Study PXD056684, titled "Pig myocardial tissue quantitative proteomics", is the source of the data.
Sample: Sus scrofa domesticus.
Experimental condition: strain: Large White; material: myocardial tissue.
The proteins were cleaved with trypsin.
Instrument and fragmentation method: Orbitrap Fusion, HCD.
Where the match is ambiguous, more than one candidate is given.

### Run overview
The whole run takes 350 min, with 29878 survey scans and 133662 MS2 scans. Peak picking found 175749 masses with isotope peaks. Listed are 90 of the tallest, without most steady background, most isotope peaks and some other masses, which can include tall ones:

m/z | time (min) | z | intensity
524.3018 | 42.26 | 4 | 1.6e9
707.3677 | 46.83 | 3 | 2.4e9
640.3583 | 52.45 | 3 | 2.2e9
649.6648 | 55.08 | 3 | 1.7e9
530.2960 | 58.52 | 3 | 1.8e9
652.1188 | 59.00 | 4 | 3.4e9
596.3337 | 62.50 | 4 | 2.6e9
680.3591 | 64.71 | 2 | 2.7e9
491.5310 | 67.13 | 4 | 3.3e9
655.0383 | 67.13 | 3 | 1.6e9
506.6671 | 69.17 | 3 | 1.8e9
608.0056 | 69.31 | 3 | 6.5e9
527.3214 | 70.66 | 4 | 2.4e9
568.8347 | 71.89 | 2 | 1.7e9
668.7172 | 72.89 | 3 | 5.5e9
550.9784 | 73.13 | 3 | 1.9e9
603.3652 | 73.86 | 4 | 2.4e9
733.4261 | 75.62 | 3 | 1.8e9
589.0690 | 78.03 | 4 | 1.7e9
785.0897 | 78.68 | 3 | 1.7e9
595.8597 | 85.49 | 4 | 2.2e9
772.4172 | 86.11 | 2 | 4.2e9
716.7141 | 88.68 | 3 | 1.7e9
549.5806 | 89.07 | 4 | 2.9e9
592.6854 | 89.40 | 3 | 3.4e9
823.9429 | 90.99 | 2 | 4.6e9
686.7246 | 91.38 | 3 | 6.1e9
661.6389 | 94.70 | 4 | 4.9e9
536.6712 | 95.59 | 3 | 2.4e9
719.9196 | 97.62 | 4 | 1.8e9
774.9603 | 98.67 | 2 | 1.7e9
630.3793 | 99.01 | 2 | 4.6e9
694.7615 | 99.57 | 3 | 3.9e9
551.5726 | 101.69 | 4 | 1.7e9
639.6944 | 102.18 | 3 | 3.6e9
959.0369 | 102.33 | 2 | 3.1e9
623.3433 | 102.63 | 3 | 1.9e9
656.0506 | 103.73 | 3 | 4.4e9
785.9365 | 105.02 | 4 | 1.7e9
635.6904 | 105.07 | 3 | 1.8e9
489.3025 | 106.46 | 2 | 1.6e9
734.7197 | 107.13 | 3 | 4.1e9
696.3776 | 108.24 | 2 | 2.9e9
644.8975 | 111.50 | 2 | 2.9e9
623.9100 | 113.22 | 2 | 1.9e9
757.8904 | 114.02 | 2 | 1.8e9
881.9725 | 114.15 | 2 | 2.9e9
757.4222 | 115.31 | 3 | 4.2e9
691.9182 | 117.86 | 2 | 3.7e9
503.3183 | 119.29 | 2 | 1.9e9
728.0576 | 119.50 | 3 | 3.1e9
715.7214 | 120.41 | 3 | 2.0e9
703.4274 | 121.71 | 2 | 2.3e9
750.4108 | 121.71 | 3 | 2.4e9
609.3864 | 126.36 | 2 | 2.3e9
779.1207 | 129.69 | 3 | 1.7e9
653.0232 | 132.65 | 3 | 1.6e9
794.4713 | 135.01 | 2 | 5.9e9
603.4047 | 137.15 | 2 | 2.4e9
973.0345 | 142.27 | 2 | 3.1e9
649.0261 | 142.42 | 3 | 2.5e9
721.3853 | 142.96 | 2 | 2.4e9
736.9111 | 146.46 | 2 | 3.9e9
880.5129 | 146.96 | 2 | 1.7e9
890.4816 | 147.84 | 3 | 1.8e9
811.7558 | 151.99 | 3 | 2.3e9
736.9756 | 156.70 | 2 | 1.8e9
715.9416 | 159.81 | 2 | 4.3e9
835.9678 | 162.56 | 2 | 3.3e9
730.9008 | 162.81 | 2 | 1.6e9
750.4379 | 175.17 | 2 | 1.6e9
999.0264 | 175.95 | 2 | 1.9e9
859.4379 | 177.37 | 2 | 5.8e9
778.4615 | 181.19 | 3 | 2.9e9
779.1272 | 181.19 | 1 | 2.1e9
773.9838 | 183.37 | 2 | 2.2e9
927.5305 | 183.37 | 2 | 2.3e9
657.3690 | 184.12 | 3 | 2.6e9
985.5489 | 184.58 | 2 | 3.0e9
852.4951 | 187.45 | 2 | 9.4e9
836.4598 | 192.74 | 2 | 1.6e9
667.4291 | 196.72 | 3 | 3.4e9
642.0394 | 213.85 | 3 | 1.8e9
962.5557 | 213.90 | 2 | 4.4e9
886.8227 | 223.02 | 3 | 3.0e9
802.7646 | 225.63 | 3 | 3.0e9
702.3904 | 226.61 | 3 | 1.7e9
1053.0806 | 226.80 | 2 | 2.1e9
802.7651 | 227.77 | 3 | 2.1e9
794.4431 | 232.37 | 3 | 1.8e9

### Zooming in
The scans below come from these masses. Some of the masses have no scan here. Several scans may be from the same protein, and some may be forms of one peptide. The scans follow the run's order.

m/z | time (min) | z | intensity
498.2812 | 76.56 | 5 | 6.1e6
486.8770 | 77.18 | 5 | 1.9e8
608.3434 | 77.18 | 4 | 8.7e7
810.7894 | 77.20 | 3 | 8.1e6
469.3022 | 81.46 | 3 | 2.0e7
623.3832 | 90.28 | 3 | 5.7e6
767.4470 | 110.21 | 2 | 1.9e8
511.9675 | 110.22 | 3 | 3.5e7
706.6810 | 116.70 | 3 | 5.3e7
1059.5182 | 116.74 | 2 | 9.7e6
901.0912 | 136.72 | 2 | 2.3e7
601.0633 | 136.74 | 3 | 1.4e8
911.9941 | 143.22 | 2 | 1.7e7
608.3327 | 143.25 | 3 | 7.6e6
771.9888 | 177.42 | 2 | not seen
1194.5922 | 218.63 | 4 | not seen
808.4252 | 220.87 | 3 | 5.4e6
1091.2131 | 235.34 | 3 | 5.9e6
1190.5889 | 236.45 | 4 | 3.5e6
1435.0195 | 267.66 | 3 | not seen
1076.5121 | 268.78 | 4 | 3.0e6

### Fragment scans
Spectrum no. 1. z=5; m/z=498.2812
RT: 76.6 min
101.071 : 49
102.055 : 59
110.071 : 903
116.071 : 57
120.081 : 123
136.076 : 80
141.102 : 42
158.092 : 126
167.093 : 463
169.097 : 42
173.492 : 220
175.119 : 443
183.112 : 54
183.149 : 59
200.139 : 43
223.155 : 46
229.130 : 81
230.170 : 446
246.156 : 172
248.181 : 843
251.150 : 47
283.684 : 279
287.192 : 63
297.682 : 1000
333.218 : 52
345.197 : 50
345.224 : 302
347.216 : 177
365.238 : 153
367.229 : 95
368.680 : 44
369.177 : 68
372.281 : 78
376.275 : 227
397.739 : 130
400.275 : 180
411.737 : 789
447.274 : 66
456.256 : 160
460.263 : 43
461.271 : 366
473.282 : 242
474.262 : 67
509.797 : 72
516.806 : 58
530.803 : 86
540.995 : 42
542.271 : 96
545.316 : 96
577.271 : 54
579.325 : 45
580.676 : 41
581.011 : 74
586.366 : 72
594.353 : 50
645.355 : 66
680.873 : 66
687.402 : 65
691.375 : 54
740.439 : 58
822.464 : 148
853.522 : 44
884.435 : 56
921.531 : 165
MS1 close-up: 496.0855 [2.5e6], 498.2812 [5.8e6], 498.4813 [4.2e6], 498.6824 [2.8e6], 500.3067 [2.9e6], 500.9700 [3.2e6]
Ions assigned:
175.119  y1+
246.156  y2+
345.224  y3+
473.282  y4+
586.366  y5+
740.439  y7+
853.522  y8+
287.192  b1+
400.275  b2+
594.353  b3+
297.682  b3++
347.216  b4++
822.464  b5+
411.737  b5++
921.531  b6+
461.271  b6++
509.797  b7++
545.316  b8++
645.355  b10++
680.873  b11++
158.092  y1-NH3+
229.130  y2-NH3+
456.256  y4-NH3+
691.375  y13-NH3++
372.281  a2+
141.102  internal PA-CO
169.097  internal PA
223.155  internal HL-CO
251.150  internal HL
369.177  internal PAAE
577.271  internal PAAEAH
101.071  imm(Q)
102.055  imm(E)
110.071  imm(H)
230.170  whole tag
Best match: [TMT6plex]-GIH[Carbamidomethyl]VEVPAAEAHHLGPLQVAR
Reliability: high

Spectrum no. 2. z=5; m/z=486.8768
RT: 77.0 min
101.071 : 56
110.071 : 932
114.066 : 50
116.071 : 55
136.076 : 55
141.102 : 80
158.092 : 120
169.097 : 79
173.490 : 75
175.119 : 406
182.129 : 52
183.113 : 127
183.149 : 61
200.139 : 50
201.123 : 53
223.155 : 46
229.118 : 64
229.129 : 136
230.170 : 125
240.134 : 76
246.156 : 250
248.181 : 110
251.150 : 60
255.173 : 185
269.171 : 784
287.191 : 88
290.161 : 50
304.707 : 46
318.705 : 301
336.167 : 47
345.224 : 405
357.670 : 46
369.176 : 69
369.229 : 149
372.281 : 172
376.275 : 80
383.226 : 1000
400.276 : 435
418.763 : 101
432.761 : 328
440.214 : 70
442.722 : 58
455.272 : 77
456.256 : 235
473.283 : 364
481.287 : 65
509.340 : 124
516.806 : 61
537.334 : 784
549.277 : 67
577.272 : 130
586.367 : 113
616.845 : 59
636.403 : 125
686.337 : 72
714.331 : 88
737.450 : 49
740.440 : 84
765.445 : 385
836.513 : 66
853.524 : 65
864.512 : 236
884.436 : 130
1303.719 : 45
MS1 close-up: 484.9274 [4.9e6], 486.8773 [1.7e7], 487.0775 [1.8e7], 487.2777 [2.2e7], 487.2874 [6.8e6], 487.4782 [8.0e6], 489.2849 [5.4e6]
Relative to scan 1, the neutral mass is about 57.02 Da lighter. Recurring here: scan 1's b2+, y1+, y2+, y3+, y4+, y5+, y7+ and y8+. Shifted by that mass, divided by the ion's charge: scan 1's b3+ to 537.334, b3++ to 269.171, b4++ to 318.705, b5+ to 765.445, b5++ to 383.226.
Ions assigned:
175.119  y1+
246.156  y2+
345.224  y3+
473.283  y4+
586.367  y5+
740.440  y7+
853.524  y8+
287.191  b1+
400.276  b2+
537.334  b3+
269.171  b3++
636.403  b4+
318.705  b4++
765.445  b5+
383.226  b5++
864.512  b6+
432.761  b6++
481.287  b7++
516.806  b8++
616.845  b10++
1303.719  b11+
158.092  y1-NH3+
229.129  y2-NH3+
455.272  y4-H2O+
456.256  y4-NH3+
372.281  a2+
509.340  a3+
737.450  a5+
141.102  internal PA-CO
169.097  internal PA
201.123  internal VE-CO
223.155  internal IH-CO
229.118  internal VE
240.134  internal PAA
251.150  internal IH
369.176  internal PAAE
440.214  internal PAAEA
577.272  internal PAAEAH
101.071  imm(Q)
110.071  imm(H)
230.170  whole tag
Best match: [TMT6plex]-GIHVEVPAAEAHHLGPLQVAR
Reliability: very high

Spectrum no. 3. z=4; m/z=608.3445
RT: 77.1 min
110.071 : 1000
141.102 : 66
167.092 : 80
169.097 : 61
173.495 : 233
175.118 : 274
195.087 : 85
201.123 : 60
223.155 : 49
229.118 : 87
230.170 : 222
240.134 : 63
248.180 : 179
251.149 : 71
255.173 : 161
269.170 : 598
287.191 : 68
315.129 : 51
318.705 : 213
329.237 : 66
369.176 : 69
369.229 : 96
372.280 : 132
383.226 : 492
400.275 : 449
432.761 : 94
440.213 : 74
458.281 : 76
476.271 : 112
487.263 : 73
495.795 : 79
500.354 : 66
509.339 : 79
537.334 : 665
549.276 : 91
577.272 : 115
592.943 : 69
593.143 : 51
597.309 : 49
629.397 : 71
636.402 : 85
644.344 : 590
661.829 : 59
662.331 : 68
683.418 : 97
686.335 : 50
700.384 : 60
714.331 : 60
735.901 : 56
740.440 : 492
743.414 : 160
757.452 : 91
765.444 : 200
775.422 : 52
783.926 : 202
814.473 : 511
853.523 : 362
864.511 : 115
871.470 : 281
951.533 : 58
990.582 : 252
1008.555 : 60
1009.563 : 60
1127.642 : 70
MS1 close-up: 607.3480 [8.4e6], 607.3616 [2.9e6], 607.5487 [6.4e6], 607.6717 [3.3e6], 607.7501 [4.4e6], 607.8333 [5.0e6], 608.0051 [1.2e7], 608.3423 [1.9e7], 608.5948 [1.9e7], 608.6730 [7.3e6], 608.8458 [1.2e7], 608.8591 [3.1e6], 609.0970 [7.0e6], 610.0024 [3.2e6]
Same neutral mass as scan 2, at another charge and at about the same time. Shared peaks include that scan's b4++, b5+, b5++, b6+, b6++, y1+, y7+ and y8+.
Ions assigned:
175.118  y1+
683.418  y6+
740.440  y7+
853.523  y8+
990.582  y9+
495.795  y9++
1127.642  y10+
783.926  y15++
287.191  b1+
400.275  b2+
537.334  b3+
269.170  b3++
636.402  b4+
318.705  b4++
765.444  b5+
383.226  b5++
864.511  b6+
432.761  b6++
372.280  a2+
509.339  a3+
141.102  internal PA-CO
169.097  internal PA
201.123  internal VE-CO
223.155  internal IH-CO
229.118  internal VE
240.134  internal PAA
251.149  internal IH
369.176  internal PAAE
440.213  internal PAAEA
577.272  internal PAAEAH
110.071  imm(H)
230.170  whole tag
Best match: [TMT6plex]-GIHVEVPAAEAHHLGPLQVAR
Reliability: very high
Another precursor seems to contribute: [TMT6plex]-VEADVAGHGQEVLIR, 3+, precursor 608.00. Ions: b2+ 458.281, y4+ 500.354, y5+ 629.397, b4+ 644.344, b5+ 743.414, y6+ 757.452, y7+ 814.473, b7+ 871.470, y8+ 951.533, y9+ 1008.555

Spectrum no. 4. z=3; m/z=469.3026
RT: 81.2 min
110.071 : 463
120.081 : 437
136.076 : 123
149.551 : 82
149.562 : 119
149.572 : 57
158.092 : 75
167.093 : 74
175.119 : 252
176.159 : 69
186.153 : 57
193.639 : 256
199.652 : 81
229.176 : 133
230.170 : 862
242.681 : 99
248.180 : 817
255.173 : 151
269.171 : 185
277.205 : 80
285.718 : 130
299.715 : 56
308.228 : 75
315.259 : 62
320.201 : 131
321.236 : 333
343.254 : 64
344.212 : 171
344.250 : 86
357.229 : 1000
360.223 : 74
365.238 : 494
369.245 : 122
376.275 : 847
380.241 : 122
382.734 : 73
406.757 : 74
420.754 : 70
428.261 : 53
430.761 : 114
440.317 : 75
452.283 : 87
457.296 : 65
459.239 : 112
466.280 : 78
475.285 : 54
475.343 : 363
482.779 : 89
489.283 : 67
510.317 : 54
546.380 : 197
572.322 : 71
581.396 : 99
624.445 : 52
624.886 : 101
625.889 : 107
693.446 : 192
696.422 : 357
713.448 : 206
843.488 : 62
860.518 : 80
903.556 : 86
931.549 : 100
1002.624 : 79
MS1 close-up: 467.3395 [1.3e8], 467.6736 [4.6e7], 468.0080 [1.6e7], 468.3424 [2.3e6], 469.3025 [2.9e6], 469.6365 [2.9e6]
Ions assigned:
376.275  y1+
475.343  y2+
546.380  y3+
693.446  y4+
193.639  b1++
299.715  b3++
713.448  b4+
357.229  b4++
860.518  b5+
430.761  b5++
931.549  b6+
466.280  b6++
903.556  y6-H2O+
1002.624  y7-H2O+
581.396  b3-NH3+
696.422  b4-NH3+
843.488  b5-NH3+
120.081  imm(F)
230.170  whole tag
Best match: [TMT6plex]-RVIDFAVK[TMT6plex]
Reliability: very high

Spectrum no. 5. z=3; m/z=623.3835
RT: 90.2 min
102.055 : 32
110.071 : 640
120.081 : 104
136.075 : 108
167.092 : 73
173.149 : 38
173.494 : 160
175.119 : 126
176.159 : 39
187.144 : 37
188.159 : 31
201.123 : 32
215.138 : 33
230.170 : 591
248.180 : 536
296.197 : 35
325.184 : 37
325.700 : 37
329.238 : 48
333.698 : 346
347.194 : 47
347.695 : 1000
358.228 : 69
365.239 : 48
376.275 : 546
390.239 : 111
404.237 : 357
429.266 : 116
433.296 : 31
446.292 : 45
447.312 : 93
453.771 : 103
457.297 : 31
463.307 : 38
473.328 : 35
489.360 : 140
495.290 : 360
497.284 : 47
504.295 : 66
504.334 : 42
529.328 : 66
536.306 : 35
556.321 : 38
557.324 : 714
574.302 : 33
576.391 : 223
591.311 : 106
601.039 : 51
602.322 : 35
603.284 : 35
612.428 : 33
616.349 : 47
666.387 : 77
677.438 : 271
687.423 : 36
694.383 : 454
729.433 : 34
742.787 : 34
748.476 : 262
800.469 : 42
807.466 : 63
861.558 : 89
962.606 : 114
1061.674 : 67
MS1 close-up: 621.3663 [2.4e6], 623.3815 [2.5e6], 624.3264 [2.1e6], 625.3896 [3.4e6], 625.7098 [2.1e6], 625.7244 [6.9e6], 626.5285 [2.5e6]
Ions assigned:
376.275  y1+
489.360  y2+
576.391  y3+
677.438  y4+
748.476  y5+
861.558  y6+
962.606  y7+
1061.674  y8+
358.228  b1+
429.266  b2+
557.324  b3+
694.383  b4+
347.695  b4++
807.466  b5+
404.237  b5++
453.771  b6++
504.295  b7++
495.290  b7-H2O++
529.328  a3+
666.387  a4+
187.144  internal TL-CO
201.123  internal VT
215.138  internal TL
110.071  imm(H)
230.170  whole tag
Best match: [TMT6plex]-QAQHIVTLATSIK[TMT6plex]
Reliability: very high

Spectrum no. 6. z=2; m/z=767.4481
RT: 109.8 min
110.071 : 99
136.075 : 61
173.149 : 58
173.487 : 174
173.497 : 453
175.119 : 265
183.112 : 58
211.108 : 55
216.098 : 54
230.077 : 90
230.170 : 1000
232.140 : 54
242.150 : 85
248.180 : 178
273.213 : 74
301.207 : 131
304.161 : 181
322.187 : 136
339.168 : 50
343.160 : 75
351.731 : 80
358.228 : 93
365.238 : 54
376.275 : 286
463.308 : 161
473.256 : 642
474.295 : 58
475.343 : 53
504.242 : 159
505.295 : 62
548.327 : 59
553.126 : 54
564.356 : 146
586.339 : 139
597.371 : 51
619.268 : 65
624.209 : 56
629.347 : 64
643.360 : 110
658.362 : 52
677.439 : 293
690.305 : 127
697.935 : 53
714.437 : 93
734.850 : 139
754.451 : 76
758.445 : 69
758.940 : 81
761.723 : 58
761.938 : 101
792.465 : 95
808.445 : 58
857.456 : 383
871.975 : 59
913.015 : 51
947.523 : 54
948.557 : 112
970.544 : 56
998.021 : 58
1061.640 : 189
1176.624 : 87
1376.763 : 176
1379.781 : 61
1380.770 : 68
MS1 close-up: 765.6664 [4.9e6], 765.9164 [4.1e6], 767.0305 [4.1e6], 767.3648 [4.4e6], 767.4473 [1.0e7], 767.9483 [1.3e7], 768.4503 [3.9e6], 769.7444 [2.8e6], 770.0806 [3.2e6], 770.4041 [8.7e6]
Ions assigned:
376.275  y1+
463.308  y2+
564.356  y3+
677.439  y4+
792.465  y5+
948.557  y7+
1061.640  y8+
301.207  b1+
358.228  b2+
473.256  b3+
586.339  b4+
643.360  b5+
857.456  b7+
970.544  b8+
273.213  a1+
758.445  prec-H2O++
758.940  prec-NH3++
343.160  internal GDLG
230.170  whole tag
Best match: [TMT6plex]-AGDLGVDLTSK[TMT6plex]
Reliability: very high

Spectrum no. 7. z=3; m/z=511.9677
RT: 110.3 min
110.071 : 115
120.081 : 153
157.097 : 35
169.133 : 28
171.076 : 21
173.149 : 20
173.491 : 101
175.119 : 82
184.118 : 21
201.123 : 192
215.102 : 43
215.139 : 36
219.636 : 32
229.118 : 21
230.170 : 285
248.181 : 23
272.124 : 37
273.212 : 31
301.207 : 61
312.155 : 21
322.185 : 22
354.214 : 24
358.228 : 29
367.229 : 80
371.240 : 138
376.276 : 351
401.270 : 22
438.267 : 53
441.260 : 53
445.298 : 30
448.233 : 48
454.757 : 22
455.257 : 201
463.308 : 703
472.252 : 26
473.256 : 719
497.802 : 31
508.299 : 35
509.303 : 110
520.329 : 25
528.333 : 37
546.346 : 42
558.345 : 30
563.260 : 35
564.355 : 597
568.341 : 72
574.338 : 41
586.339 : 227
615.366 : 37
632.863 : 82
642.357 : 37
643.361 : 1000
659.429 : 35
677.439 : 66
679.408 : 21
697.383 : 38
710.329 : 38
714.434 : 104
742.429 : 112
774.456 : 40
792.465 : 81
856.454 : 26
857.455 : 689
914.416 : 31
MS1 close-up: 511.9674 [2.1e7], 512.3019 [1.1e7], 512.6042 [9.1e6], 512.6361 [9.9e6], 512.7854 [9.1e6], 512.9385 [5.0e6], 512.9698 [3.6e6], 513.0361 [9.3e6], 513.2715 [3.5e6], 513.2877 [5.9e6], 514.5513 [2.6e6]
Same neutral mass as scan 6, at another charge and at about the same time. Recurring here: scan 6's b4+, b5+, b7+, y1+, y2+, y3+, y4+ and y5+.
Ions assigned:
376.276  y1+
463.308  y2+
564.355  y3+
677.439  y4+
792.465  y5+
301.207  b1+
358.228  b2+
473.256  b3+
586.339  b4+
643.361  b5+
742.429  b6+
857.455  b7+
445.298  y2-H2O+
546.346  y3-H2O+
659.429  y4-H2O+
774.456  y5-H2O+
273.212  a1+
558.345  a4+
615.366  a5+
714.434  a6+
157.097  internal GV
201.123  internal DL-CO
215.102  internal VD
215.139  internal LT
229.118  internal DL
272.124  internal GVD
230.170  whole tag
Best match: [TMT6plex]-AGDLGVDLTSK[TMT6plex]
Reliability: very high

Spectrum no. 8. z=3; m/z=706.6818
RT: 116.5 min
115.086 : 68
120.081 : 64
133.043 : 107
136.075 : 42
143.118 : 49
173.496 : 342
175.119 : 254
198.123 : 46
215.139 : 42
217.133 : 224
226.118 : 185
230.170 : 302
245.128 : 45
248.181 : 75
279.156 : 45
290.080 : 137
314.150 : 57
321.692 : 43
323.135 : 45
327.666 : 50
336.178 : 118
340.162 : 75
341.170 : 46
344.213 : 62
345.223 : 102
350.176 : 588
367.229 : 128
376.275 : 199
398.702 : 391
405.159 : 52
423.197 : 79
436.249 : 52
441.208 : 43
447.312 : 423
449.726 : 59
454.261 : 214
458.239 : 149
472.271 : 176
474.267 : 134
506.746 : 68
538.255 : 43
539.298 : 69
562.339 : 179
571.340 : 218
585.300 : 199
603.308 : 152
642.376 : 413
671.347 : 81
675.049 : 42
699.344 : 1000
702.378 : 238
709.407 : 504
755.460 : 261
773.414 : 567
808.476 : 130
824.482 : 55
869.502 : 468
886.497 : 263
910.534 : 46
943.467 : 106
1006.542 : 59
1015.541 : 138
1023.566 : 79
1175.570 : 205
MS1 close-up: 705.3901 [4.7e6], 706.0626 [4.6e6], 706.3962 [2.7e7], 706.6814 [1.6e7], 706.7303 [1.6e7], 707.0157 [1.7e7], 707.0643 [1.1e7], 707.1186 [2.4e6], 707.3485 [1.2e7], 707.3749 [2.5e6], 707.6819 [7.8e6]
Ions assigned:
175.119  y1+
345.223  y3+
474.267  y4+
603.308  y5+
702.378  y6+
773.414  y7+
886.497  y8+
1015.541  y9+
1175.570  y10+
367.229  b1+
454.261  b2+
585.300  b3+
699.344  b4+
350.176  b4++
398.702  b5++
943.467  b6+
436.249  b2-H2O+
341.170  b4-H2O++
671.347  a4+
217.133  internal PF-CO
245.128  internal PF
290.080  internal C[Carbamidomethyl]E
405.159  internal PFC[Carbamidomethyl]
120.081  imm(F)
133.043  imm(C(cam))
230.170  whole tag
Best match: [TMT6plex]-HSMNPFC[Carbamidomethyl]EIAVEEAVR
Reliability: very high
Another precursor seems to contribute: [TMT6plex]-NQVALNPQNTVFDAK[TMT6plex], 3+, precursor 706.40. Ions: y1+ 376.275, y2+ 447.312, b2+ 472.271, y3+ 562.339, b3+ 571.340, b4+ 642.376, y4+ 709.407, b5+ 755.460, y5+ 808.476, b6+ 869.502, y7+ 1023.566

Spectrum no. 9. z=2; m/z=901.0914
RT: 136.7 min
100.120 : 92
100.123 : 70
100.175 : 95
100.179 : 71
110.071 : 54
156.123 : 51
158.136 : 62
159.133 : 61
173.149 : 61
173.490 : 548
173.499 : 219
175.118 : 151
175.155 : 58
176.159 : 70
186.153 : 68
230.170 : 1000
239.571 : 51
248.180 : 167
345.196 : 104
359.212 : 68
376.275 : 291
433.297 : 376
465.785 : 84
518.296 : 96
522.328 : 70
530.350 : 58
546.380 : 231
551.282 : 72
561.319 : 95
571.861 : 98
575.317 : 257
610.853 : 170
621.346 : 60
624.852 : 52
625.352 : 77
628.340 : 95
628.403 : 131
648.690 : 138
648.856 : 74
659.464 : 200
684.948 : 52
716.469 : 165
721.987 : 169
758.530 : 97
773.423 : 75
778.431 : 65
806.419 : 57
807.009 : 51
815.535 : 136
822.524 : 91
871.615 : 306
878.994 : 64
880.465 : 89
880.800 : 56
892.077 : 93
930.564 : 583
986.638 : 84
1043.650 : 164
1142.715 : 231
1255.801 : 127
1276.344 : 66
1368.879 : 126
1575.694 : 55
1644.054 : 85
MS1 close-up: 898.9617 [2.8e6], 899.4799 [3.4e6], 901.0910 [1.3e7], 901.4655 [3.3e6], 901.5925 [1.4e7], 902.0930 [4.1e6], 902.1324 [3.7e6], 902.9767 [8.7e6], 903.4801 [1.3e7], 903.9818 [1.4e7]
Ions assigned:
376.275  y1+
433.297  y2+
546.380  y3+
659.464  y4+
758.530  y5+
871.615  y6+
986.638  y7+
721.987  y9++
359.212  b1+
716.469  b2+
815.535  b3+
930.564  b4+
1043.650  b5+
522.328  b5++
1142.715  b6+
571.861  b6++
1255.801  b7+
628.403  b7++
1368.879  b8+
684.948  b8++
892.077  prec-H2O++
230.170  whole tag
Best match: [TMT6plex]-EK[TMT6plex]VDLVLLGK[TMT6plex]
Reliability: very high

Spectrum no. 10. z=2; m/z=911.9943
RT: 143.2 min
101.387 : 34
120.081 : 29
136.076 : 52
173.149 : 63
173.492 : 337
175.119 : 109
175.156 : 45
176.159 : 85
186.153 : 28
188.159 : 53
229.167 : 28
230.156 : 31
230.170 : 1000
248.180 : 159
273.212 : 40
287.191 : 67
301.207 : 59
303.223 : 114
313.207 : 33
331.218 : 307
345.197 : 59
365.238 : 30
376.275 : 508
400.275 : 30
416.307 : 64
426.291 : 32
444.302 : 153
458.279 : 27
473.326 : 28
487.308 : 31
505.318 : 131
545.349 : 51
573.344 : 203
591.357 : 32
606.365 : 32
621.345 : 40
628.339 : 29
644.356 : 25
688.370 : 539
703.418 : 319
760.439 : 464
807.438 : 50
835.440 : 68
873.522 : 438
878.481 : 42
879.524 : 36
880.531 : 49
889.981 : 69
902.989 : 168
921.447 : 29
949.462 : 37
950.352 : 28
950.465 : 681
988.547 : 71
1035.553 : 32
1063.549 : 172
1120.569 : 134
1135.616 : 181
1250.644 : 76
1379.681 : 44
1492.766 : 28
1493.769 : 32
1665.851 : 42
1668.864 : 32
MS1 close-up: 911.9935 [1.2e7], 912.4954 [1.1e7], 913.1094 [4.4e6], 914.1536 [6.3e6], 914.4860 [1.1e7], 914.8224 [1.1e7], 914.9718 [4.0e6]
Ions assigned:
376.275  y1+
505.318  y2+
606.365  y3+
703.418  y4+
760.439  y5+
873.522  y6+
988.547  y7+
1135.616  y8+
1250.644  y9+
1379.681  y10+
1492.766  y11+
331.218  b1+
444.302  b2+
573.344  b3+
688.370  b4+
835.440  b5+
950.465  b6+
1063.549  b7+
1120.569  b8+
487.308  y2-H2O+
426.291  b2-H2O+
303.223  a1+
416.307  a2+
545.349  a3+
807.438  a5+
1035.553  a7+
902.989  prec-H2O++
120.081  imm(F)
230.170  whole tag
1493.769  y11+ M+1
Best match: [TMT6plex]-TLEDFDLGPTEK[TMT6plex]
Reliability: very high

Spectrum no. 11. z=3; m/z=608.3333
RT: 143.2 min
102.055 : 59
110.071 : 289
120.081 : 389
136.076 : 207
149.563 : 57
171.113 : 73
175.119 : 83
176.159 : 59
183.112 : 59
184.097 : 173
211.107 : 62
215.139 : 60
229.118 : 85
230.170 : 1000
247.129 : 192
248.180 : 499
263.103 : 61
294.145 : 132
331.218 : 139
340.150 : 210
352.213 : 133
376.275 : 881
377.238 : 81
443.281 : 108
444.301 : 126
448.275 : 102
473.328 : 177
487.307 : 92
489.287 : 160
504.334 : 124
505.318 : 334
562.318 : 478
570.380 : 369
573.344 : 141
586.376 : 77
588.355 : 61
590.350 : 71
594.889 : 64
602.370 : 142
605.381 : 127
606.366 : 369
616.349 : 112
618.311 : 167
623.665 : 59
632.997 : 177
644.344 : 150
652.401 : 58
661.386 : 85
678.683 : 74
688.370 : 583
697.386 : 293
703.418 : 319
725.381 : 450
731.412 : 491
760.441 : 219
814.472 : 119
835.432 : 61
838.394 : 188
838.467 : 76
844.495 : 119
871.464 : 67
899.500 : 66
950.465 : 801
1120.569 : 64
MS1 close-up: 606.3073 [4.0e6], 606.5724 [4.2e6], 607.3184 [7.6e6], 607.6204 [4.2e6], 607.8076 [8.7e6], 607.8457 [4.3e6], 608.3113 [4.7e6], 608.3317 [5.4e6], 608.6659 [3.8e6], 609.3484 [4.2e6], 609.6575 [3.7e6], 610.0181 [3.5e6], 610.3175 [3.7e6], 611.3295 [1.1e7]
Same neutral mass as scan 10, in a different charge state and at about the same time. The peaks in common include that scan's b5+, b6+, b8+, y1+, y2+, y3+, y4+ and y5+.
Ions assigned:
376.275  y1+
505.318  y2+
606.366  y3+
703.418  y4+
352.213  y4++
760.441  y5+
331.218  b1+
444.301  b2+
573.344  b3+
688.370  b4+
835.432  b5+
950.465  b6+
1120.569  b8+
487.307  y2-H2O+
588.355  y3-H2O+
102.055  imm(E)
120.081  imm(F)
230.170  whole tag
Best match: [TMT6plex]-TLEDFDLGPTEK[TMT6plex]
Reliability: very high
Another precursor seems to contribute: [TMT6plex]-TASIEIITLDK[TMT6plex]PDPPK[TMT6plex], 4+, precursor 607.12. Ions: y2+ 473.328, b3+ 489.287, y3+ 570.380, b4+ 602.370, b5+ 731.412, b6+ 844.495

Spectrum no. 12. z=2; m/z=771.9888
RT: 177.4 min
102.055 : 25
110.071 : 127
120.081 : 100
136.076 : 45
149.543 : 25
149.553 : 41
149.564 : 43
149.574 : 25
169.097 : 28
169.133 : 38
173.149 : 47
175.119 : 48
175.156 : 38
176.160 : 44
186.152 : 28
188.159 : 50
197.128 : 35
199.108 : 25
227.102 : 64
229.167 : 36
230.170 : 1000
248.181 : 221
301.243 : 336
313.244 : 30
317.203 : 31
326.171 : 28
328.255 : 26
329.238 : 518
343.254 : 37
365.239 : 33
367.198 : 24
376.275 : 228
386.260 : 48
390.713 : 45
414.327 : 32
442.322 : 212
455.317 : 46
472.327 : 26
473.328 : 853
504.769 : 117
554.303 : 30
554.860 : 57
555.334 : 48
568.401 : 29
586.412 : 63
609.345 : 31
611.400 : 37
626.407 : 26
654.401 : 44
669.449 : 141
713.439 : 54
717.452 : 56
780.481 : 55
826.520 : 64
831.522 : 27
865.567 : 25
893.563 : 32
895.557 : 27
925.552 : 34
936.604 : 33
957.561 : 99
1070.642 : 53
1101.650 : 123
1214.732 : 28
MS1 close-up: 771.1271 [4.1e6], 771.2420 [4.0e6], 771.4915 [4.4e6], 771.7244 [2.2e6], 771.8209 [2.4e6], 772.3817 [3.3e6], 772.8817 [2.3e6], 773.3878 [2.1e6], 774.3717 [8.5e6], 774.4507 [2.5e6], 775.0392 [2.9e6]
Ions assigned:
376.275  y1+
473.328  y2+
586.412  y3+
717.452  y4+
1101.650  y8+
1214.732  y9+
329.238  b1+
442.322  b2+
626.407  b4+
713.439  b5+
826.520  b6+
957.561  b7+
1070.642  b8+
455.317  y2-H2O+
568.401  y3-H2O+
301.243  a1+
414.327  a2+
230.170  whole tag
Best match: [TMT6plex]-VLPSSLMLPK[TMT6plex]
Reliability: very high

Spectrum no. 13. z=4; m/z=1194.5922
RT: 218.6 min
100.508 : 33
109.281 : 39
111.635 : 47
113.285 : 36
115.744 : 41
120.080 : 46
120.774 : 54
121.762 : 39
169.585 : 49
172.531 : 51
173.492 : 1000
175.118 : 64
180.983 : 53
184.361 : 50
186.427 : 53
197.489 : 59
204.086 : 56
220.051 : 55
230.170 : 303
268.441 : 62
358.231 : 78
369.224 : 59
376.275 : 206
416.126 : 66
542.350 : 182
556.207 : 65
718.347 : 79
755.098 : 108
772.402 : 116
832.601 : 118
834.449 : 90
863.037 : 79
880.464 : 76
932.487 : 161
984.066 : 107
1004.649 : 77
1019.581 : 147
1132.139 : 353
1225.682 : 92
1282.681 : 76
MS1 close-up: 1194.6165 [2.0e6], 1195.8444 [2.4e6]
Ions assigned:
376.275  y1+
832.601  y3+
1004.649  y5+
1019.581  y15++
1132.139  y17++
755.098  y17+++
1282.681  y19++
358.231  b1+
542.350  b3+
772.402  b5+
120.080  imm(F)
230.170  whole tag
Best match: [TMT6plex]-QAIDDDC[Carbamidomethyl]NQTGQM[Oxidation]TAGFLDWPQGTFASQVTLEGDK[TMT6plex]VK[TMT6plex]
Reliability: high

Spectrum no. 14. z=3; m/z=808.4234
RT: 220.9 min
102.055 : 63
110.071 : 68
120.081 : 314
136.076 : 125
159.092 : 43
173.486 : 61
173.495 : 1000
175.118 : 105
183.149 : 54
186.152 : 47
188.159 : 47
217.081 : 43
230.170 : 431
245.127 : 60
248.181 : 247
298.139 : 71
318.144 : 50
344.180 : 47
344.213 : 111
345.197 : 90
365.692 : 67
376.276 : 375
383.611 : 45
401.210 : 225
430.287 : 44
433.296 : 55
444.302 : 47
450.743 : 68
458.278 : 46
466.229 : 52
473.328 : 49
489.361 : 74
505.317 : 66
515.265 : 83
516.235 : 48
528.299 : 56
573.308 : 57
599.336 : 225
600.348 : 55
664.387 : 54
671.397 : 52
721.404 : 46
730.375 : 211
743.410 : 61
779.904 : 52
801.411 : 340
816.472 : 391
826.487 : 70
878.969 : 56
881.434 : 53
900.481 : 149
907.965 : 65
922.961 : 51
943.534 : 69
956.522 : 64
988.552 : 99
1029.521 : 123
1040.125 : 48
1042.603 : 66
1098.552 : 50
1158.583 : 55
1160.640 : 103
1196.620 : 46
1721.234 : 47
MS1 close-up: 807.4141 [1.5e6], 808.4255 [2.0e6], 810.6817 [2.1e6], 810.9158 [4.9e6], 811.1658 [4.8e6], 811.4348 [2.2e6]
Ions assigned:
175.118  y1+
816.472  y7+
988.552  y9+
1160.640  y11+
344.213  b1+
528.299  b3+
599.336  b4+
730.375  b5+
801.411  b6+
900.481  b7+
1029.521  b8+
1098.552  b9-H2O+
102.055  imm(E)
120.081  imm(F)
230.170  whole tag
Best match: [TMT6plex]-NPSAMAVESFTATAPFVQIGR
Reliability: very high

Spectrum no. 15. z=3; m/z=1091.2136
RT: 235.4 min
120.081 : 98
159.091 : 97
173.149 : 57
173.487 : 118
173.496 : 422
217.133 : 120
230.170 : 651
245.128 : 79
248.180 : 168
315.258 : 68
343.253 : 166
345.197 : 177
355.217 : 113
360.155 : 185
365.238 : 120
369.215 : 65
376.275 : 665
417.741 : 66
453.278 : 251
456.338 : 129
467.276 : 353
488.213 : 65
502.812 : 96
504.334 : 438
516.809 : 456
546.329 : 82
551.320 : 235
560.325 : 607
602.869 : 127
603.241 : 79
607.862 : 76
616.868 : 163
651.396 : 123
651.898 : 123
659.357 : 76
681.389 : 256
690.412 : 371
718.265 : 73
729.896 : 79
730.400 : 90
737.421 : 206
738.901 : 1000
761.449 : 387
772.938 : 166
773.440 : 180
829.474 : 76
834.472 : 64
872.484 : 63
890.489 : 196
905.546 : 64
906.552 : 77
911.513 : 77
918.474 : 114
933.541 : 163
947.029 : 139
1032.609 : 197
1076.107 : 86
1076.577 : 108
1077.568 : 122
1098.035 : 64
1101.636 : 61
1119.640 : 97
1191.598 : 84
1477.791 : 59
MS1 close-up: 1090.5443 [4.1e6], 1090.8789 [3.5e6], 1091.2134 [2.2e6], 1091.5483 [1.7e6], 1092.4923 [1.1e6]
Ions assigned: none made
Best match: not identified

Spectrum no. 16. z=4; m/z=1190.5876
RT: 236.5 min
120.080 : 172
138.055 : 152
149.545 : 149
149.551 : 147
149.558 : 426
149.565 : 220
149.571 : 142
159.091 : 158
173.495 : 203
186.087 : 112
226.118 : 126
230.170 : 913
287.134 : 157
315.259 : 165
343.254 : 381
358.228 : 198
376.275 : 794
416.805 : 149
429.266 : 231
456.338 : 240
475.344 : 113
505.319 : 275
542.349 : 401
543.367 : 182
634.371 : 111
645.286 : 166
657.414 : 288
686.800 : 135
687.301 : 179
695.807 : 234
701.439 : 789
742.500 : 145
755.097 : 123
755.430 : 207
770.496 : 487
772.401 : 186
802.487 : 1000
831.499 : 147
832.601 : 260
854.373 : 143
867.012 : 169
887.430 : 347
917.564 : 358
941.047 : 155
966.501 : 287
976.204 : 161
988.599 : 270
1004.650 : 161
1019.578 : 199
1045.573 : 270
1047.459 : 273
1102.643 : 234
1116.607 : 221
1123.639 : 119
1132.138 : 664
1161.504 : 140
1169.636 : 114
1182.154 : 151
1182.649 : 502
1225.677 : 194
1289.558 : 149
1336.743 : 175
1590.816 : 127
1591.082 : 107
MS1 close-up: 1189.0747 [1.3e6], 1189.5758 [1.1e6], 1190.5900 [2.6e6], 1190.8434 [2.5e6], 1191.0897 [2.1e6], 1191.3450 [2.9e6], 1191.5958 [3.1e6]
Against scan 13, this peptide measures about 16.02 Da lighter. Recurring here: scan 13's b3+, b5+, y1+, y3+, y5+, y15++, y17++ and y17+++.
Ions assigned:
376.275  y1+
475.344  y2+
832.601  y3+
416.805  y3++
1004.650  y5+
831.499  y11++
867.012  y12++
1019.578  y15++
1132.138  y17++
755.097  y17+++
358.228  b1+
429.266  b2+
542.349  b3+
772.401  b5+
887.430  b6+
1047.459  b7+
1161.504  b8+
1289.558  b9+
287.134  internal QTG
120.080  imm(F)
159.091  imm(W)
230.170  whole tag
755.430  y17+++ M+1
Best match: [TMT6plex]-QAIDDDC[Carbamidomethyl]NQTGQMTAGFLDWPQGTFASQVTLEGDK[TMT6plex]VK[TMT6plex]
Reliability: high
Another precursor seems to contribute: [TMT6plex]-LLSNLFANYAGADTPVEK[TMT6plex], 2+, precursor 1191.16. Ions: b2+ 456.338, y2+ 505.319, b3+ 543.367, b4+ 657.414, y4+ 701.439, b5+ 770.496, y5+ 802.487, b6+ 917.564, b7+ 988.599, y8+ 1045.573, b8+ 1102.643, y9+ 1116.607, b10+ 1336.743

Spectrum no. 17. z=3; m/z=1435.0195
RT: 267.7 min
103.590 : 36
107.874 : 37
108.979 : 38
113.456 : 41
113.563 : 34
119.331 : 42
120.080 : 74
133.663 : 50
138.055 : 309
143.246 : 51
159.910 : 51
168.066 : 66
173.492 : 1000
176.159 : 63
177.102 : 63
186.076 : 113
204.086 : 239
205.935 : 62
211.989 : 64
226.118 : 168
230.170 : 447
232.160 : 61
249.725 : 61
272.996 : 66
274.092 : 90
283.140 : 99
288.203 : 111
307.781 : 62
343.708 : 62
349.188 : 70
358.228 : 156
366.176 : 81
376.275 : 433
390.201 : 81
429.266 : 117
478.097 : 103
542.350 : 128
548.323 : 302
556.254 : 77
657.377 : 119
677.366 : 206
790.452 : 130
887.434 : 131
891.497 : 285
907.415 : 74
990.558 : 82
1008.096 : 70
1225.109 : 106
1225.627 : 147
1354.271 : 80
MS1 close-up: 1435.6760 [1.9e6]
Against scan 16, the neutral mass is about 456.28 Da lighter. The peaks in common include that scan's b1+, b2+, b3+, b6+ and y1+.
Ions assigned:
376.275  y1+
548.323  y3+
677.366  y4+
790.452  y5+
891.497  y6+
990.558  y7+
358.228  b1+
429.266  b2+
542.350  b3+
657.377  b4+
887.434  b6+
283.140  internal PQG
120.080  imm(F)
230.170  whole tag
Best match: [TMT6plex]-QAIDDDC[Carbamidomethyl]NQTGQMTAGFLDWPQGTFASQVTLEGDK[TMT6plex]
Reliability: high

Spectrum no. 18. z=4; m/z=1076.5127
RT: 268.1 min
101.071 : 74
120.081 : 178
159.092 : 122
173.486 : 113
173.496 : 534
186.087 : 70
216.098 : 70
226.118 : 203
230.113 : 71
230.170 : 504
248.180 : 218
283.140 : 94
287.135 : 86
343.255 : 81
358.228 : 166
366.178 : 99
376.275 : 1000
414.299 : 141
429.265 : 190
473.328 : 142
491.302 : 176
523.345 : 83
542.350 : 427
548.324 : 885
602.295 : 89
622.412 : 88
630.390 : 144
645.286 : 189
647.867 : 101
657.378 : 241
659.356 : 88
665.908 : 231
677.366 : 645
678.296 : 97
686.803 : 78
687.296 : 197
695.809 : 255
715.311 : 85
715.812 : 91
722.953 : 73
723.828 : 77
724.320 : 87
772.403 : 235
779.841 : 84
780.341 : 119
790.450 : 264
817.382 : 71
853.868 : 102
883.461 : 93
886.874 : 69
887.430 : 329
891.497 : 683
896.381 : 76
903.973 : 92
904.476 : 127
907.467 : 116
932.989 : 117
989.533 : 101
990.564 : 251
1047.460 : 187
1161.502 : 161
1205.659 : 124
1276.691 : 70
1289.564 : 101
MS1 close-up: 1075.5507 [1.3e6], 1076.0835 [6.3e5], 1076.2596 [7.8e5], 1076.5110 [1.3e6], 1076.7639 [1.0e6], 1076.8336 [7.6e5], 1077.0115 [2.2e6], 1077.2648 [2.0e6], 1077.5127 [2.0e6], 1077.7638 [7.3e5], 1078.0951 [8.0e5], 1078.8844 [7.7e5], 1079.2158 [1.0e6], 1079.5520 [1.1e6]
The same neutral mass as scan 17, at another charge and at about the same time. Recurring here: scan 17's b4+, b6+, y1+, y3+, y4+, y5+, y6+ and y7+.
Ions assigned:
376.275  y1+
491.302  y2+
548.324  y3+
677.366  y4+
790.450  y5+
891.497  y6+
990.564  y7+
1205.659  y9+
1276.691  y10+
903.973  y15++
358.228  b1+
429.265  b2+
542.350  b3+
657.378  b4+
772.403  b5+
887.430  b6+
1047.460  b7+
1161.502  b8+
1289.564  b9+
659.356  y4-H2O+
186.087  internal GQ
216.098  internal SQ
226.118  internal PQ
230.113  internal QT
283.140  internal PQG
287.135  internal QTG
602.295  internal PQGTFA
101.071  imm(Q)
120.081  imm(F)
159.092  imm(W)
230.170  whole tag
904.476  y15++ M+1
Best match: [TMT6plex]-QAIDDDC[Carbamidomethyl]NQTGQMTAGFLDWPQGTFASQVTLEGDK[TMT6plex]
Reliability: very high

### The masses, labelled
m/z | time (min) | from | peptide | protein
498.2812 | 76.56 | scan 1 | [TMT6plex]-GIH[Carbamidomethyl]VEVPAAEAHHLGPLQVAR | ETFB
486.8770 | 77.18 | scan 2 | [TMT6plex]-GIHVEVPAAEAHHLGPLQVAR | ETFB
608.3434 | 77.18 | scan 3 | [TMT6plex]-GIHVEVPAAEAHHLGPLQVAR | ETFB
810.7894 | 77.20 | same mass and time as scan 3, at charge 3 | [TMT6plex]-GIHVEVPAAEAHHLGPLQVAR | ETFB
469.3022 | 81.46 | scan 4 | [TMT6plex]-RVIDFAVK[TMT6plex] | ETFB
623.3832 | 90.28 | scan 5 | [TMT6plex]-QAQHIVTLATSIK[TMT6plex] | Citramalyl-CoA lyase, mitochondrial (A0A480Y411)
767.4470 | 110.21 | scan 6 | [TMT6plex]-AGDLGVDLTSK[TMT6plex] | ETFB
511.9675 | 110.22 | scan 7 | [TMT6plex]-AGDLGVDLTSK[TMT6plex] | ETFB
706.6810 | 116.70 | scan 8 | [TMT6plex]-HSMNPFC[Carbamidomethyl]EIAVEEAVR | ETFB
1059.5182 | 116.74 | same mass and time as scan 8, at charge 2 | [TMT6plex]-HSMNPFC[Carbamidomethyl]EIAVEEAVR | ETFB
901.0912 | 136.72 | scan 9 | [TMT6plex]-EK[TMT6plex]VDLVLLGK[TMT6plex] | ETFB
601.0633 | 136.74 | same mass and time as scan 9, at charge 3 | [TMT6plex]-EK[TMT6plex]VDLVLLGK[TMT6plex] | ETFB
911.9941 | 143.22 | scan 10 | [TMT6plex]-TLEDFDLGPTEK[TMT6plex] | Citramalyl-CoA lyase, mitochondrial (A0A480Y411)
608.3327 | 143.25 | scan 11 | [TMT6plex]-TLEDFDLGPTEK[TMT6plex] | Citramalyl-CoA lyase, mitochondrial (A0A480Y411)
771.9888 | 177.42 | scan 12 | [TMT6plex]-VLPSSLMLPK[TMT6plex] | Citramalyl-CoA lyase, mitochondrial (A0A480Y411)
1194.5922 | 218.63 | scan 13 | [TMT6plex]-QAIDDDC[Carbamidomethyl]NQTGQM[Oxidation]TAGFLDWPQGTFASQVTLEGDK[TMT6plex]VK[TMT6plex] | ETFB
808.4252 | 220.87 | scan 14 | [TMT6plex]-NPSAMAVESFTATAPFVQIGR | TMEM43
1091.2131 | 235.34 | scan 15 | unassigned | -
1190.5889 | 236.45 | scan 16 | [TMT6plex]-QAIDDDC[Carbamidomethyl]NQTGQMTAGFLDWPQGTFASQVTLEGDK[TMT6plex]VK[TMT6plex] | ETFB
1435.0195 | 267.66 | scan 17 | [TMT6plex]-QAIDDDC[Carbamidomethyl]NQTGQMTAGFLDWPQGTFASQVTLEGDK[TMT6plex] | ETFB
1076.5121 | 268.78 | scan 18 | [TMT6plex]-QAIDDDC[Carbamidomethyl]NQTGQMTAGFLDWPQGTFASQVTLEGDK[TMT6plex] | ETFB

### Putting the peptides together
- Scans 1, 2, 3, 4, 6, 7, 8, 9, 13, 16, 17 and 18: 7 peptides of Electron transfer flavoprotein subunit beta (ETFB, Q6UAQ8). These scans cover residues 12-19, 36-51, 86-106, 115-161 and 211-221 of its 255 residues.
- Scans 5, 10, 11 and 12: 3 peptides of Citramalyl-CoA lyase, mitochondrial (A0A480Y411). These scans cover residues 94-105, 129-138 and 327-339 of its 341 residues.